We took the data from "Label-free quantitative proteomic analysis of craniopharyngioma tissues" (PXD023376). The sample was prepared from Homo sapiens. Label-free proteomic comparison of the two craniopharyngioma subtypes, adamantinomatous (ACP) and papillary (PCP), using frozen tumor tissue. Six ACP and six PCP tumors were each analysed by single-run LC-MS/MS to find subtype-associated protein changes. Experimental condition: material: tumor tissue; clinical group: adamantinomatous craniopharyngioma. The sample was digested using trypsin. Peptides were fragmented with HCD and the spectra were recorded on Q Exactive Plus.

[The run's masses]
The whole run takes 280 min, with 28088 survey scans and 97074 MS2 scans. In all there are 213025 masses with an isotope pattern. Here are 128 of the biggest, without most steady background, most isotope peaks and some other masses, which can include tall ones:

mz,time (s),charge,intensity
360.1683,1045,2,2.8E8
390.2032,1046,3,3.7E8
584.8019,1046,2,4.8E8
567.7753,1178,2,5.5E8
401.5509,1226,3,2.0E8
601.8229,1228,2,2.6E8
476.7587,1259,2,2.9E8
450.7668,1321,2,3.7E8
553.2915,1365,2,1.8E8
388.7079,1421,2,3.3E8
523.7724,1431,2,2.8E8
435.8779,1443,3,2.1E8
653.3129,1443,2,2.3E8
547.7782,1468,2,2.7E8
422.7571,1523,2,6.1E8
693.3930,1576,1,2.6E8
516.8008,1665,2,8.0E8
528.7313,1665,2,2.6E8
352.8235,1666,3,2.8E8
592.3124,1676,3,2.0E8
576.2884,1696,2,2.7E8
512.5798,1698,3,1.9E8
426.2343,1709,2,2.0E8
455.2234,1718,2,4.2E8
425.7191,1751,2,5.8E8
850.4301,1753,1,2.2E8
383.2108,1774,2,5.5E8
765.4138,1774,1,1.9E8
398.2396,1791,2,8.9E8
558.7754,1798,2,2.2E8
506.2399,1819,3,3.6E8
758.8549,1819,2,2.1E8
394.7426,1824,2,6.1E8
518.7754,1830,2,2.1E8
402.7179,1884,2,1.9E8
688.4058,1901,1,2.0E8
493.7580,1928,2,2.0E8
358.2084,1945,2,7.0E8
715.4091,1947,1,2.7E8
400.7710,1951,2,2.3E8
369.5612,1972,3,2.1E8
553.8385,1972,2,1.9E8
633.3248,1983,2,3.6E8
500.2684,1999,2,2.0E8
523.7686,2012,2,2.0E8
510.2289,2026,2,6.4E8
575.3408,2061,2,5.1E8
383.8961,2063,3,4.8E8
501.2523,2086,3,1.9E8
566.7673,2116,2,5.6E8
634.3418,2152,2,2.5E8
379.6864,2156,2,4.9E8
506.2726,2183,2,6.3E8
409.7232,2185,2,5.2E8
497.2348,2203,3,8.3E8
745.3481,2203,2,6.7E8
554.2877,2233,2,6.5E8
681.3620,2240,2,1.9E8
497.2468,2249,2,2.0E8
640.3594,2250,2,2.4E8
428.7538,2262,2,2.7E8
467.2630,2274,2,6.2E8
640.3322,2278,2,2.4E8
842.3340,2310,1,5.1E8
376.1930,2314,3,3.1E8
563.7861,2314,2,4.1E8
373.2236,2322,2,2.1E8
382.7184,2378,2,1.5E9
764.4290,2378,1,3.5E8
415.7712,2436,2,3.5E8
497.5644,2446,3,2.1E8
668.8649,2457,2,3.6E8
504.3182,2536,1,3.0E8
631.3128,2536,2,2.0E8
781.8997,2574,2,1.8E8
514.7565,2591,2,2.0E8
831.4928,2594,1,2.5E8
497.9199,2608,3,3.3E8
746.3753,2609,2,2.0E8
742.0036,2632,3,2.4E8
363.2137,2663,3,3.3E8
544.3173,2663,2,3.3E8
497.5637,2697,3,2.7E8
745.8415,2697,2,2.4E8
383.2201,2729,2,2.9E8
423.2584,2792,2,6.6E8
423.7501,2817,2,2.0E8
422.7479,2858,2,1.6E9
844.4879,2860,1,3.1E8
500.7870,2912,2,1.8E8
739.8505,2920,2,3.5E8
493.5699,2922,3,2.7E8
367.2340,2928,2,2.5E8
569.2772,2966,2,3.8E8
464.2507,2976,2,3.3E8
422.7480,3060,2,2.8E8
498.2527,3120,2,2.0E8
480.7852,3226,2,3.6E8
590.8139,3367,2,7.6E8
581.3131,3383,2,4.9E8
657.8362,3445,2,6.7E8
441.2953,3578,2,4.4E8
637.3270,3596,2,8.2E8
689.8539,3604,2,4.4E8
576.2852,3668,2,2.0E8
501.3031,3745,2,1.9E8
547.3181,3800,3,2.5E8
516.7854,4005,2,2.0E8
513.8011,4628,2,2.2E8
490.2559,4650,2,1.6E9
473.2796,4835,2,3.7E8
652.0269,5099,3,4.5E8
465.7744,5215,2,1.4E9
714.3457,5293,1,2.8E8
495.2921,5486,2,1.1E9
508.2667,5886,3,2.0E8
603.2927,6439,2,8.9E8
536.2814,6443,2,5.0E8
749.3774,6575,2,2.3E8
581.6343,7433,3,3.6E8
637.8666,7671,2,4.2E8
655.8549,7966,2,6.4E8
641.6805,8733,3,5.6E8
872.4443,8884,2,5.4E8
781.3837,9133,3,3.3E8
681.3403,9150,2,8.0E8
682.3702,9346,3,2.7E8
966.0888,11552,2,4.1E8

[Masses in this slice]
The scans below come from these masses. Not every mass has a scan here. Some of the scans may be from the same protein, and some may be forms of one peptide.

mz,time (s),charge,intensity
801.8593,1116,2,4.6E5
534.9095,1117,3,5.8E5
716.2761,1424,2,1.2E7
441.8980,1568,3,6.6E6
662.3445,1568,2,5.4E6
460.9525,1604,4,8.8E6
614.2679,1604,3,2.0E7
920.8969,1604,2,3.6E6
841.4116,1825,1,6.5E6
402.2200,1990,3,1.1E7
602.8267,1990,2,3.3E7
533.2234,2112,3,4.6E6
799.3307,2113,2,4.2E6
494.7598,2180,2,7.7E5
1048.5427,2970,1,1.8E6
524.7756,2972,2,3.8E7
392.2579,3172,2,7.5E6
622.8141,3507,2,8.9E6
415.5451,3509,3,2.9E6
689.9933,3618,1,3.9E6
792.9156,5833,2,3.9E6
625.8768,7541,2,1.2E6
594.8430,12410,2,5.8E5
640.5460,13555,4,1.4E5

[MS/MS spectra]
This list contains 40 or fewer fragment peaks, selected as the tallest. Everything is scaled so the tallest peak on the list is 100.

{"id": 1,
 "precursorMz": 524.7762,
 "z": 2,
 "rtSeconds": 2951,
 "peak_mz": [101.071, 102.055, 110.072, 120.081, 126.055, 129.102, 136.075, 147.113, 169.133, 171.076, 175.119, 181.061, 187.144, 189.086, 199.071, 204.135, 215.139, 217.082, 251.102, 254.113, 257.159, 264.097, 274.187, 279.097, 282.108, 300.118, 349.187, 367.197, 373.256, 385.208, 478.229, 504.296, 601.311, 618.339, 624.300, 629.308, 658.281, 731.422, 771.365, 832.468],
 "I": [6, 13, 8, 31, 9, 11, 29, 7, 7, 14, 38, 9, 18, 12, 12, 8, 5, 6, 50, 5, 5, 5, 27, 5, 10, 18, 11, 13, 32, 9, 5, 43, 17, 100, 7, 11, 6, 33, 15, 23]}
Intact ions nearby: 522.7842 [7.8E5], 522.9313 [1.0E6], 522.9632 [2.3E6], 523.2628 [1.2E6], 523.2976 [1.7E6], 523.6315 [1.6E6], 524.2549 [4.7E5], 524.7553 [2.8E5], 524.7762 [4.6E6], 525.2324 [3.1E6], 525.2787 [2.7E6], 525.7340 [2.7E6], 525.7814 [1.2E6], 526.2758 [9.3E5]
Explained peaks: 618.339 is y5 | 504.296 is y4 | 175.119 is y1 | 731.422 is y6 | 373.256 is y3 | 274.187 is y2 | 832.468 is y7 | 187.144 is int. TL-CO | 300.118 is b3-H2O | 601.311 is y5-NH3 | 102.055 is a1 | 199.071 is b2-H2O | 189.086 is a2 | 658.281 is b6-H2O | 217.082 is b2 | 257.159 is y2-NH3 | 215.139 is int. TL
Putative peptide: ESTLNMVVR 99%
From: Serine protease HTRA1 (HTRA1, Q92743)

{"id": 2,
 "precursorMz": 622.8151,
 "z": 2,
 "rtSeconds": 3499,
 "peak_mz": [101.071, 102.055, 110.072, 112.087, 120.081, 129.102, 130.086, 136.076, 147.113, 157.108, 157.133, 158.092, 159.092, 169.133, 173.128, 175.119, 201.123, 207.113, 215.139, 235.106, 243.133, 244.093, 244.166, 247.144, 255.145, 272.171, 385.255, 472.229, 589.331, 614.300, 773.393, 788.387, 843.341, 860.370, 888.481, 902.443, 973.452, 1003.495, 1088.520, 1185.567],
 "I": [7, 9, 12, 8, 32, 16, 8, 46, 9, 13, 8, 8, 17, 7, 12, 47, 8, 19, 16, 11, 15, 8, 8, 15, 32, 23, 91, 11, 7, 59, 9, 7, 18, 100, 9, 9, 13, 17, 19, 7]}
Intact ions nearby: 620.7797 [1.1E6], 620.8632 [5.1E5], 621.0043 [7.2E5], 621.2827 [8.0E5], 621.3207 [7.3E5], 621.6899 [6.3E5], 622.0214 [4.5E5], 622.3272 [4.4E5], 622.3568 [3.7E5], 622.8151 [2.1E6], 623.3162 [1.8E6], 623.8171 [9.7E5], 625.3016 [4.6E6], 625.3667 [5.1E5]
Explained peaks: 860.370 is b6 | 385.255 is y3 | 614.300 is p-NH3++ | 175.119 is y1 | 255.145 is y2-NH3 | 272.171 is y2 | 1088.520 is y8 | 843.341 is b6-NH3 | 159.092 is imm. W | 215.139 is int. EL-CO | 243.133 is int. EL | 973.452 is b7 | 157.108 is y1-H2O | 472.229 is b3 | 102.055 is imm. E | 773.393 is y6 | 902.443 is y7 | 112.087 is imm. R-NH3 | 158.092 is y1-NH3
Putative peptide: RWELC[+57.0215]DIPR 99%
From: Plasminogen (PLG, P00747)

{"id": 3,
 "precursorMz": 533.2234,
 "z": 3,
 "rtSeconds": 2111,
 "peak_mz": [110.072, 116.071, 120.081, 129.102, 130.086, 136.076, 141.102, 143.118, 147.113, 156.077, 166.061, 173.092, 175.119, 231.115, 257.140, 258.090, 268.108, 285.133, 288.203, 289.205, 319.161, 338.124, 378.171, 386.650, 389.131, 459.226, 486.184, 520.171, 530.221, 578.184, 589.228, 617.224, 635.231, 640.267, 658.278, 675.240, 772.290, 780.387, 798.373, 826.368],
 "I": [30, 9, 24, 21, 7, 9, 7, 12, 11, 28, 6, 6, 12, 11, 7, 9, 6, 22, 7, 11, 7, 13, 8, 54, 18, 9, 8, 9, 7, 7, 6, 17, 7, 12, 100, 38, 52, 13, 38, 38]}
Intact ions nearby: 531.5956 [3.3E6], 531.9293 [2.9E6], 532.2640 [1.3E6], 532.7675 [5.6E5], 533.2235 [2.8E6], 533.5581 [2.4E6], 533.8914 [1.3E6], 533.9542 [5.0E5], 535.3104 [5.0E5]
Explained peaks: 658.278 is b6 | 386.650 is y6++ | 772.290 is y6 | 798.373 is a8 | 826.368 is b8 | 675.240 is y5 | 110.072 is imm. H | 156.077 is y1 | 389.131 is int. PC[+57.0215]M | 617.224 is int. PPC[+57.0215]MM | 338.124 is y5++ | 640.267 is b6-H2O | 258.090 is int. PC[+57.0215] | 520.171 is int. PC[+57.0215]MM | 486.184 is int. PPC[+57.0215]M | 378.171 is b7++ | 578.184 is y4 | 530.221 is b4
Putative peptide: ERDEAGPAPPC[+57.0215]MMH 99%
From: Tubulointerstitial nephritis antigen-like (TINAGL1, Q9GZM7)

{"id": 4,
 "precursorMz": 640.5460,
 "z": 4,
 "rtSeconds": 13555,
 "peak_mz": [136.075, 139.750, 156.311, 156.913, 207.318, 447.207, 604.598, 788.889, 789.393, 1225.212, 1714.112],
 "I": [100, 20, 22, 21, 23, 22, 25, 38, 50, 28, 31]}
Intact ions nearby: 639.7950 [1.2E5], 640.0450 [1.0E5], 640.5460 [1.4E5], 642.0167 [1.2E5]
Explained peaks: none made
Putative peptide: no reliable match

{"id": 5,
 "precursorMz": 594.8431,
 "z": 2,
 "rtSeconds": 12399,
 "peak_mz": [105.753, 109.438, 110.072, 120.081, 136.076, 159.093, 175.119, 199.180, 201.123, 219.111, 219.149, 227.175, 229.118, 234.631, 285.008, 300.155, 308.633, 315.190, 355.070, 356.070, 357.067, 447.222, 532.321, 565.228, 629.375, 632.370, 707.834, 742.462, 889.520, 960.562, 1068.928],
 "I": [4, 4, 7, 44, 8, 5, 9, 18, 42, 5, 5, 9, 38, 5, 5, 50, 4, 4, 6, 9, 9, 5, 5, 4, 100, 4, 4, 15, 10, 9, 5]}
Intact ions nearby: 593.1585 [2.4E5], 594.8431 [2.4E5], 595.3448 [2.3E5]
Explained peaks: 629.375 is y5 | 300.155 is b3 | 120.081 is imm. F | 201.123 is a2 | 229.118 is b2 | 742.462 is y6 | 889.520 is y7 | 175.119 is y1 | 960.562 is y8 | 532.321 is y4 | 447.222 is b4 | 219.111 is int. AF | 315.190 is y5++
Putative peptide: DLAFIPPFIR 99%
From: Tectonic-2 (TCTN2, Q96GX1)

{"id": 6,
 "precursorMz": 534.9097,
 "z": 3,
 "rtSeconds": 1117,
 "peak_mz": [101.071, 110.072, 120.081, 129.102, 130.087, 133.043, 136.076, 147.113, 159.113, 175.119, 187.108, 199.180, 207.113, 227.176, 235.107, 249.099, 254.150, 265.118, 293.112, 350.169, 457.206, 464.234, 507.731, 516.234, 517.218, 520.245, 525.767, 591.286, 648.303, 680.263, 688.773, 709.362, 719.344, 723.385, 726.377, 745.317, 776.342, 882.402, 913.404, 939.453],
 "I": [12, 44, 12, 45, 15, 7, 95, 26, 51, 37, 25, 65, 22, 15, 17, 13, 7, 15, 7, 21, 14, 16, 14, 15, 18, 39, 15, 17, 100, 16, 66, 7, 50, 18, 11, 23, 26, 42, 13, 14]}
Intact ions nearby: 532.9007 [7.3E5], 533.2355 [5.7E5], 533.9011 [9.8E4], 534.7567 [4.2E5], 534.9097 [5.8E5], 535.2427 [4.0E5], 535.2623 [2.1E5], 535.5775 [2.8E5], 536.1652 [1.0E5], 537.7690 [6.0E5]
Explained peaks: 688.773 is y11++ | 199.180 is a2 | 110.072 is imm. H | 175.119 is y1 | 776.342 is y6 | 745.317 is y12++ | 680.263 is y11-NH3++ | 227.176 is b2 | 457.206 is y7++ | 507.731 is y8++ | 913.404 is y7 | 101.071 is imm. Q | 133.043 is imm. C(cam)
Putative peptide: LLSC[+57.0215]DTHQQQGC[+57.0215]R 99%
From: Tubulointerstitial nephritis antigen-like (TINAGL1, Q9GZM7)

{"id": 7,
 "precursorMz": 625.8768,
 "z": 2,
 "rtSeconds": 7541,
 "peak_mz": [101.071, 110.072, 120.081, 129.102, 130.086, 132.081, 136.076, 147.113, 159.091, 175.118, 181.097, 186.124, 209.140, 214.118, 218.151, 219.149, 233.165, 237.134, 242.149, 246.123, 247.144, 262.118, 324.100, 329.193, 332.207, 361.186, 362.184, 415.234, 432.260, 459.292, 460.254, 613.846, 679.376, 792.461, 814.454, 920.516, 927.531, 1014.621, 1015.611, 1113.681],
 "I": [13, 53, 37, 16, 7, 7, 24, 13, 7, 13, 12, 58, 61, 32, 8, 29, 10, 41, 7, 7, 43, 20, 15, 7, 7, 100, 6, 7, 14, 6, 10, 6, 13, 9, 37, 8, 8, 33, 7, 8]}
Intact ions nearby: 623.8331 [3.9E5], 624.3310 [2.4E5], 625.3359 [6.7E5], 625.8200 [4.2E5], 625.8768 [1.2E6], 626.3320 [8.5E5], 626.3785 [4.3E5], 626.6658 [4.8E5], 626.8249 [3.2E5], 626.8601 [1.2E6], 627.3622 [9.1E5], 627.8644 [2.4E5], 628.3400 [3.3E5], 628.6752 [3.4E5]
Explained peaks: 209.140 is a2 | 110.072 is imm. H | 237.134 is b2 | 1014.621 is y9 | 129.102 is y1-H2O | 147.113 is y1 | 679.376 is b6 | 101.071 is imm. Q | 792.461 is b7 | 218.151 is y2 | 1113.681 is y10 | 920.516 is b8 | 130.086 is y1-NH3 | 332.207 is b3-H2O | 459.292 is y4
Putative peptide: HVLDTLIQLAK 99%
From: E3 ubiquitin-protein ligase HUWE1 (HUWE1, Q7Z6Z7)

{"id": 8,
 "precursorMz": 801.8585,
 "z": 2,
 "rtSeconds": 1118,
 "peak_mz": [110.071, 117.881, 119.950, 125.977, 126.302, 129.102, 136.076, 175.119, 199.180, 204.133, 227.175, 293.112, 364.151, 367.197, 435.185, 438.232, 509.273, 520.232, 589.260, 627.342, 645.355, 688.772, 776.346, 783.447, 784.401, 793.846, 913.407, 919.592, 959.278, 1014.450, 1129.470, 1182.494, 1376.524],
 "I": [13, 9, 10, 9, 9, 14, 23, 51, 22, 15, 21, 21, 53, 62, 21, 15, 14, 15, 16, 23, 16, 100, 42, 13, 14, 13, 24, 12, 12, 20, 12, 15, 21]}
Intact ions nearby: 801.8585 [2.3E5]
Same neutral mass as scan 6, at another charge and at about the same time. Shared peaks include scan 6's b2, y1, y6, y7 and y11++.
Explained peaks: 688.772 is y11++ | 175.119 is y1 | 776.346 is y6 | 913.407 is y7 | 199.180 is a2 | 1376.524 is y11 | 227.175 is b2 | 1014.450 is y8 | 589.260 is b5 | 520.232 is y4 | 110.071 is imm. H | 1129.470 is y9
Putative peptide: LLSC[+57.0215]DTHQQQGC[+57.0215]R 99%
From: Tubulointerstitial nephritis antigen-like (TINAGL1, Q9GZM7)

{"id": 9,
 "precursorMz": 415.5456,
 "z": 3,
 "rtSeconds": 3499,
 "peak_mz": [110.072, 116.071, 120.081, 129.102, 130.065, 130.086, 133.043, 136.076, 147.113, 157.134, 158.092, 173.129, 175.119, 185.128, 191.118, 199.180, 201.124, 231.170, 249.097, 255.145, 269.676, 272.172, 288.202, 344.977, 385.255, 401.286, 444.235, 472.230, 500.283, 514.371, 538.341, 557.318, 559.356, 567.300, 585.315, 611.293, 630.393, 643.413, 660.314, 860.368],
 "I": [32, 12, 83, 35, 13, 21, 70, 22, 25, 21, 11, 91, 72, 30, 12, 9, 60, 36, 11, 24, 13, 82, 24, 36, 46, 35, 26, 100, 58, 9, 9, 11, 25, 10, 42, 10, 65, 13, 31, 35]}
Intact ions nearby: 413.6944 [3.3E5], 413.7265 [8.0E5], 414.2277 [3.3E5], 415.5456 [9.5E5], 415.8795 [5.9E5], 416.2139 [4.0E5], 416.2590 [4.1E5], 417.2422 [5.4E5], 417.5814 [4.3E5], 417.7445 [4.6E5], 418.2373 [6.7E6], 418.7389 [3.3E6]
Same neutral mass as scan 2, at another charge and at about the same time. Shared peaks include scan 2's b3, b6, y1, y2 and y3.
Explained peaks: 472.230 is b3 | 272.172 is y2 | 175.119 is y1 | 133.043 is imm. C(cam) | 500.283 is y4 | 385.255 is y3 | 585.315 is b4 | 860.368 is b6 | 660.314 is y5 | 444.235 is a3 | 255.145 is y2-NH3 | 158.092 is y1-NH3 | 557.318 is a4 | 567.300 is b4-H2O
Putative peptide: RWELC[+57.0215]DIPR 99%
From: Plasminogen (PLG, P00747)

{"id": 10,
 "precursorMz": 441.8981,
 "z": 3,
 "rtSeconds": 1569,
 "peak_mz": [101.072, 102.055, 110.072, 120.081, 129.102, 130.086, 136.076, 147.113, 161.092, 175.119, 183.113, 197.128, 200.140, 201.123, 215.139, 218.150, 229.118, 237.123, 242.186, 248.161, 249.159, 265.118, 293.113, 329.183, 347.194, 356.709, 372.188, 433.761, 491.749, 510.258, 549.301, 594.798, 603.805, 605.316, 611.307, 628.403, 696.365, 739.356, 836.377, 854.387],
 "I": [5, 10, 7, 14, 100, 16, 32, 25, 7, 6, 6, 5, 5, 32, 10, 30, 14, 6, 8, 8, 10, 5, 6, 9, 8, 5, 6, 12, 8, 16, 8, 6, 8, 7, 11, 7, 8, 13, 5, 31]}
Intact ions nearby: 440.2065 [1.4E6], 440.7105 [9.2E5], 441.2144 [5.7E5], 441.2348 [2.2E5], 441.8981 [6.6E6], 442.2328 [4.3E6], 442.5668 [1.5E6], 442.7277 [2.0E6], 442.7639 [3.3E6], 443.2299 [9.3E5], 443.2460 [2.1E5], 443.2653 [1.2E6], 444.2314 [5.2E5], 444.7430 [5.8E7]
Explained peaks: 129.102 is y1-H2O | 201.123 is a2 | 136.076 is imm. Y | 854.387 is y8 | 218.150 is y2 | 147.113 is y1 | 510.258 is y4 | 130.086 is y1-NH3 | 229.118 is b2 | 739.356 is y7 | 611.307 is y5 | 102.055 is imm. E | 329.183 is y3-H2O | 491.749 is y9++ | 347.194 is y3 | 696.365 is b7-NH3 | 603.805 is y11-H2O++ | 242.186 is int. LK | 372.188 is int. KN[+0.9840]GA | 237.123 is int. TY-CO | 293.113 is int. YE | 836.377 is y8-H2O | 200.140 is y2-H2O | 265.118 is int. TY
Putative peptide: VELKN[+0.9840]GATYEAK 98%
From: Serine protease HTRA1 (HTRA1, Q92743)

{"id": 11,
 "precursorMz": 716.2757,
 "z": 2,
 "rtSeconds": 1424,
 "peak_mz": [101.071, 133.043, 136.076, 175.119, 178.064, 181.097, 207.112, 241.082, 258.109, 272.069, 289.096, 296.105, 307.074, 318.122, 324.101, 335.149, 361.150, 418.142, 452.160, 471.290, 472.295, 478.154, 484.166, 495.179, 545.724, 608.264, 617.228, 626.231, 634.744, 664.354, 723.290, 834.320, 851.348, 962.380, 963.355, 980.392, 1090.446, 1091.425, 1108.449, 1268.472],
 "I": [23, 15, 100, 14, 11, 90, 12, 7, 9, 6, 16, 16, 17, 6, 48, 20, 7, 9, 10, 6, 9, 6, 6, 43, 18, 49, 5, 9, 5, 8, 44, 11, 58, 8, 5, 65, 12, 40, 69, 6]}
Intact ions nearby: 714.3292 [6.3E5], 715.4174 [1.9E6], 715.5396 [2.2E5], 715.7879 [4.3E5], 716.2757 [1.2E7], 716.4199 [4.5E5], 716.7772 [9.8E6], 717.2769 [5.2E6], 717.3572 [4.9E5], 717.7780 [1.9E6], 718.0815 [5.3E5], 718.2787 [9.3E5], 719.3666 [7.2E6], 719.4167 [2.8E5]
Explained peaks: 136.076 is imm. Y | 1108.449 is y8 | 980.392 is y7 | 851.348 is y6 | 608.264 is y4 | 324.101 is b2 | 723.290 is y5 | 495.179 is y3 | 1091.425 is y8-NH3 | 101.071 is imm. Q | 335.149 is y2 | 545.724 is y8-H2O++ | 289.096 is int. C[+57.0215]Q | 296.105 is a2 | 133.043 is imm. C(cam) | 175.119 is y1 | 1090.446 is y8-H2O | 834.320 is y6-NH3 | 452.160 is b3 | 626.231 is y9-NH3++ | 418.142 is int. C[+57.0215]QE | 258.109 is int. QE | 962.380 is y7-H2O | 1268.472 is y9 | 318.122 is y2-NH3 | 478.154 is y3-NH3 | 634.744 is y9++
Putative peptide: YC[+57.0215]QEQDLC[+57.0215]C[+57.0215]R 99%
From: Tubulointerstitial nephritis antigen-like (TINAGL1, Q9GZM7)

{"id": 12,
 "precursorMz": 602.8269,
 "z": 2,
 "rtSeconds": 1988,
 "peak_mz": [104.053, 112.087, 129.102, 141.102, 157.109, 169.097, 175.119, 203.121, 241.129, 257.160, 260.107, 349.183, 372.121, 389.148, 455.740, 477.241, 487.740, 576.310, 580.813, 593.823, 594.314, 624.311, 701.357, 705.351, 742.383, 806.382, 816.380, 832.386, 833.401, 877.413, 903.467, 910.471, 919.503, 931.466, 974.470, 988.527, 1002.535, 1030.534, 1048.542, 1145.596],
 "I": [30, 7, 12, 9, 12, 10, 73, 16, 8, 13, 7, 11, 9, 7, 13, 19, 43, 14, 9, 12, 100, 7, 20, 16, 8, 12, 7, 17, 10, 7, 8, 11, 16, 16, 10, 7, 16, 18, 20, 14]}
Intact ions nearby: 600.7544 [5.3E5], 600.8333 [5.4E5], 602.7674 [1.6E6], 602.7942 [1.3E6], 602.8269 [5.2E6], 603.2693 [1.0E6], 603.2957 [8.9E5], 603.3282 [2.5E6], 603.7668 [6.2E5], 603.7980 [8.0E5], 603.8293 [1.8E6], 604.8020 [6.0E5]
Explained peaks: 594.314 is p-NH3++ | 175.119 is y1 | 104.053 is imm. M | 701.357 is b6 | 1048.542 is y9 | 1030.534 is b9 | 931.466 is b8 | 919.503 is y8 | 1002.535 is a9 | 257.160 is y2-NH3 | 157.109 is y1-H2O | 593.823 is p-H2O++ | 903.467 is a8 | 112.087 is imm. R-NH3
Putative peptide: RESTLNMVVR 99%
From: Serine protease HTRA1 (HTRA1, Q92743)

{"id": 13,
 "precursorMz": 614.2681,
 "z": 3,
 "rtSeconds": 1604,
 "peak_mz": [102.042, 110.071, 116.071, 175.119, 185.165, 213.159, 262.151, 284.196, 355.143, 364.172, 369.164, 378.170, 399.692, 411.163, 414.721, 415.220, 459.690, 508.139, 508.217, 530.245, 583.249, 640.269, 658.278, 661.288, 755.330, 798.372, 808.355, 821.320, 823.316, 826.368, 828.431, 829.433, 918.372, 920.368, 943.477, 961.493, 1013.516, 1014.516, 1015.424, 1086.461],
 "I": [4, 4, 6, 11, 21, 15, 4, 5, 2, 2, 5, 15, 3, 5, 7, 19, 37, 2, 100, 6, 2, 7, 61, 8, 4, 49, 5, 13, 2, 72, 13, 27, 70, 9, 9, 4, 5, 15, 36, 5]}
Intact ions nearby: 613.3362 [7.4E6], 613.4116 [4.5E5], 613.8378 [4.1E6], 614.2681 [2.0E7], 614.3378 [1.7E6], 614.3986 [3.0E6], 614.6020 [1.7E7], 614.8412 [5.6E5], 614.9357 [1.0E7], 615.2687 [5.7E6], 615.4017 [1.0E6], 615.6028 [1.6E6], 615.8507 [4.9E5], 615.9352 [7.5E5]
Against scan 3, this peptide measures about 243.13 Da heavier. Shared peaks include that scan's b6, b7++ and b8. Shifted by that mass, divided by the ion's charge: that scan's y4 to 821.320 (y6 here), y5 to 918.372 (y7 here), y5++ to 459.690 (y7++ here), y6 to 1015.424 (y8 here), y6++ to 508.217 (y8++ here).
Explained peaks: 508.217 is y8++ | 826.368 is b8 | 918.372 is y7 | 658.278 is b6 | 798.372 is a8 | 459.690 is y7++ | 1015.424 is y8 | 378.170 is b7++ | 821.320 is y6 | 175.119 is y1 | 661.288 is y5 | 640.269 is b6-H2O | 530.245 is y4 | 369.164 is b7-H2O++ | 808.355 is b8-H2O | 411.163 is y6++ | 1086.461 is y9 | 262.151 is y2 | 755.330 is b7 | 110.071 is imm. H | 355.143 is int. PPC[+57.0215] | 583.249 is b5-H2O
Putative peptide: ERDEAGPAPPC[+57.0215]MMHSR 99%
From: Tubulointerstitial nephritis antigen-like (TINAGL1, Q9GZM7)

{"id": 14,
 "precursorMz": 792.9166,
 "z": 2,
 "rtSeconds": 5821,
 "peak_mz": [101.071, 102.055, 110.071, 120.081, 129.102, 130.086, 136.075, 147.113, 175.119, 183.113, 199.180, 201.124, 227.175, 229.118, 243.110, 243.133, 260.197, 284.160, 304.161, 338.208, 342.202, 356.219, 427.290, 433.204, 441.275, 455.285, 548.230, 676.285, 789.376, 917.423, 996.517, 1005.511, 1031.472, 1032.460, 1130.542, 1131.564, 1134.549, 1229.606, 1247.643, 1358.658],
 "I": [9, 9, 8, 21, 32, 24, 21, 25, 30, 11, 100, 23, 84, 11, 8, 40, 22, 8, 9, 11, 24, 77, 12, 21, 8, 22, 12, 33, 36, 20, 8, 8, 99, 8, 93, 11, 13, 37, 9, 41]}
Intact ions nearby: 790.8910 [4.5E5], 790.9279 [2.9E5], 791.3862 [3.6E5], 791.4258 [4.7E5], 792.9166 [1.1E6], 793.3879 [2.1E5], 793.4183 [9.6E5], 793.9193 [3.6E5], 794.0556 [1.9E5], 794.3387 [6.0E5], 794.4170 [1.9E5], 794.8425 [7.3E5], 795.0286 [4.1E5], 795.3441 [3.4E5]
Explained peaks: 199.180 is a2 | 1031.472 is y8 | 1130.542 is y9 | 227.175 is b2 | 356.219 is b3 | 1358.658 is y11 | 243.133 is int. LE | 1229.606 is y10 | 789.376 is y6 | 676.285 is y5 | 175.119 is y1 | 342.202 is int. LEV | 201.124 is int. EV-CO | 455.285 is b4 | 433.204 is y3 | 917.423 is y7 | 548.230 is y4 | 427.290 is a4 | 229.118 is int. EV | 338.208 is b3-H2O | 304.161 is y2 | 102.055 is imm. E | 101.071 is imm. Q | 243.110 is int. NQ
Putative peptide: ILEVVNQIQDEER 99%
From: Endonuclease domain-containing 1 protein (ENDOD1, O94919)

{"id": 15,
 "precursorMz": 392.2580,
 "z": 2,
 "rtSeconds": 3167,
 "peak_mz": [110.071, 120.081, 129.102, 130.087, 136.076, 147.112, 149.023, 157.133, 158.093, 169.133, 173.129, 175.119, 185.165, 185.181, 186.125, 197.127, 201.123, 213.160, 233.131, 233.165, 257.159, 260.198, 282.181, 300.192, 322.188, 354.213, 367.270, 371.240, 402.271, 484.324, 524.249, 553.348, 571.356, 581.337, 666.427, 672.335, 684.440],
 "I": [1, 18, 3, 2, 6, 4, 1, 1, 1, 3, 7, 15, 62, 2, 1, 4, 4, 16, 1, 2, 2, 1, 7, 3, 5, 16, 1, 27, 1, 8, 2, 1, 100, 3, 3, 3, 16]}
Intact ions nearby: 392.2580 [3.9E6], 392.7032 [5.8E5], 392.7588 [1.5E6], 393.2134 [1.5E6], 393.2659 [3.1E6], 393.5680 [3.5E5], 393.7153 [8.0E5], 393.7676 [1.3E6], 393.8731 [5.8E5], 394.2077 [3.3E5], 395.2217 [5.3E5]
Explained peaks: 571.356 is y5 | 185.165 is a2 | 371.240 is y3 | 213.160 is b2 | 354.213 is y3-NH3 | 684.440 is y6 | 175.119 is y1 | 484.324 is y4 | 282.181 is b3-H2O | 173.129 is int. LS-CO | 197.127 is int. PV | 201.123 is int. LS | 300.192 is b3 | 169.133 is int. PV-CO | 666.427 is y6-H2O | 257.159 is y2-NH3 | 158.093 is y1-NH3 | 553.348 is y5-H2O
Putative peptide: VLSIPVR 98%
From: Endonuclease domain-containing 1 protein (ENDOD1, O94919) (or a close relative)

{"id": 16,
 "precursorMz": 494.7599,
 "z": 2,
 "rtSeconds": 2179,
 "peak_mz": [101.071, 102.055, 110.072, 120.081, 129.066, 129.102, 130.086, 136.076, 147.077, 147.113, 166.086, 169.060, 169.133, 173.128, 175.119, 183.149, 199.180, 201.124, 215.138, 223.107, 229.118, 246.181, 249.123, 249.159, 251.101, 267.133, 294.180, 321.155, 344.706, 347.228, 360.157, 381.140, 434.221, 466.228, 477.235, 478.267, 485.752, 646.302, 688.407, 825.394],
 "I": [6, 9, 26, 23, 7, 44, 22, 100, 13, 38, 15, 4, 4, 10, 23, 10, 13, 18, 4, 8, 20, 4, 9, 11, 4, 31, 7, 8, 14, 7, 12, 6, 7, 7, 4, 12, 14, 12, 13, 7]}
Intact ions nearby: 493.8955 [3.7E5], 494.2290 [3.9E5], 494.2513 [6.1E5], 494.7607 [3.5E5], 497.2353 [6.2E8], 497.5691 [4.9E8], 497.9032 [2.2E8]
Explained peaks: 129.102 is y1-H2O | 147.113 is y1 | 130.086 is y1-NH3 | 485.752 is p-H2O++ | 344.706 is y6++ | 688.407 is y6 | 478.267 is y4 | 347.228 is y3 | 101.071 is a1 | 381.140 is b4-NH3 | 246.181 is y2 | 169.060 is b2-NH3
Putative peptide: QGDPIMTVK 99%
From: Tectonic-2 (TCTN2, Q96GX1)

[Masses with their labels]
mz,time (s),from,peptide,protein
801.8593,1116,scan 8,LLSC[+57.0215]DTHQQQGC[+57.0215]R,TINAGL1
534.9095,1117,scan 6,LLSC[+57.0215]DTHQQQGC[+57.0215]R,TINAGL1
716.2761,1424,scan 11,YC[+57.0215]QEQDLC[+57.0215]C[+57.0215]R,TINAGL1
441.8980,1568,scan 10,VELKN[+0.9840]GATYEAK,HTRA1
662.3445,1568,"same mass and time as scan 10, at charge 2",VELKN[+0.9840]GATYEAK,HTRA1
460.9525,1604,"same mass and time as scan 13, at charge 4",ERDEAGPAPPC[+57.0215]MMHSR,TINAGL1
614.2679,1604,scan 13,ERDEAGPAPPC[+57.0215]MMHSR,TINAGL1
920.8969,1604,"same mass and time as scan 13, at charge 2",ERDEAGPAPPC[+57.0215]MMHSR,TINAGL1
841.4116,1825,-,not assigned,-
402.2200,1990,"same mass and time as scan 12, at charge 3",RESTLNMVVR,HTRA1
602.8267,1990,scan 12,RESTLNMVVR,HTRA1
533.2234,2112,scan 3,ERDEAGPAPPC[+57.0215]MMH,TINAGL1
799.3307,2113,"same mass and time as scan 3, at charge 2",ERDEAGPAPPC[+57.0215]MMH,TINAGL1
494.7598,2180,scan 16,QGDPIMTVK,TCTN2
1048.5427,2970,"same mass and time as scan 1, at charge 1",ESTLNMVVR,HTRA1
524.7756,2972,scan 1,ESTLNMVVR,HTRA1
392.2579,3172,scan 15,VLSIPVR,ENDOD1 (or a close relative)
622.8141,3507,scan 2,RWELC[+57.0215]DIPR,PLG
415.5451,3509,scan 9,RWELC[+57.0215]DIPR,PLG
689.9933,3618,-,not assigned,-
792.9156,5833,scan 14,ILEVVNQIQDEER,ENDOD1
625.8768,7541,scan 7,HVLDTLIQLAK,HUWE1
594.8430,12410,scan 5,DLAFIPPFIR,TCTN2
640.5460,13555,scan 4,not assigned,-

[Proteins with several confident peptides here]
- Scans 1, 10 and 12: 3 peptides of Serine protease HTRA1 (HTRA1, Q92743). These scans cover residues 230-241 and 454-463 of its 480 residues.
- Scans 3, 6, 8, 11 and 13: 4 peptides of Tubulointerstitial nephritis antigen-like (TINAGL1, Q9GZM7). These scans cover residues 47-56, 259-271 and 299-314 of its 467 residues.
- Scans 5 and 16: 2 peptides of Tectonic-2 (TCTN2, Q96GX1). These scans cover residues 26-35 and 281-289 of its 697 residues.
- Scans 14 and 15: 2 peptides of Endonuclease domain-containing 1 protein (ENDOD1, O94919). These scans cover residues 282-294 and 426-432 of its 500 residues. 1 of the peptides could also come from a close relative.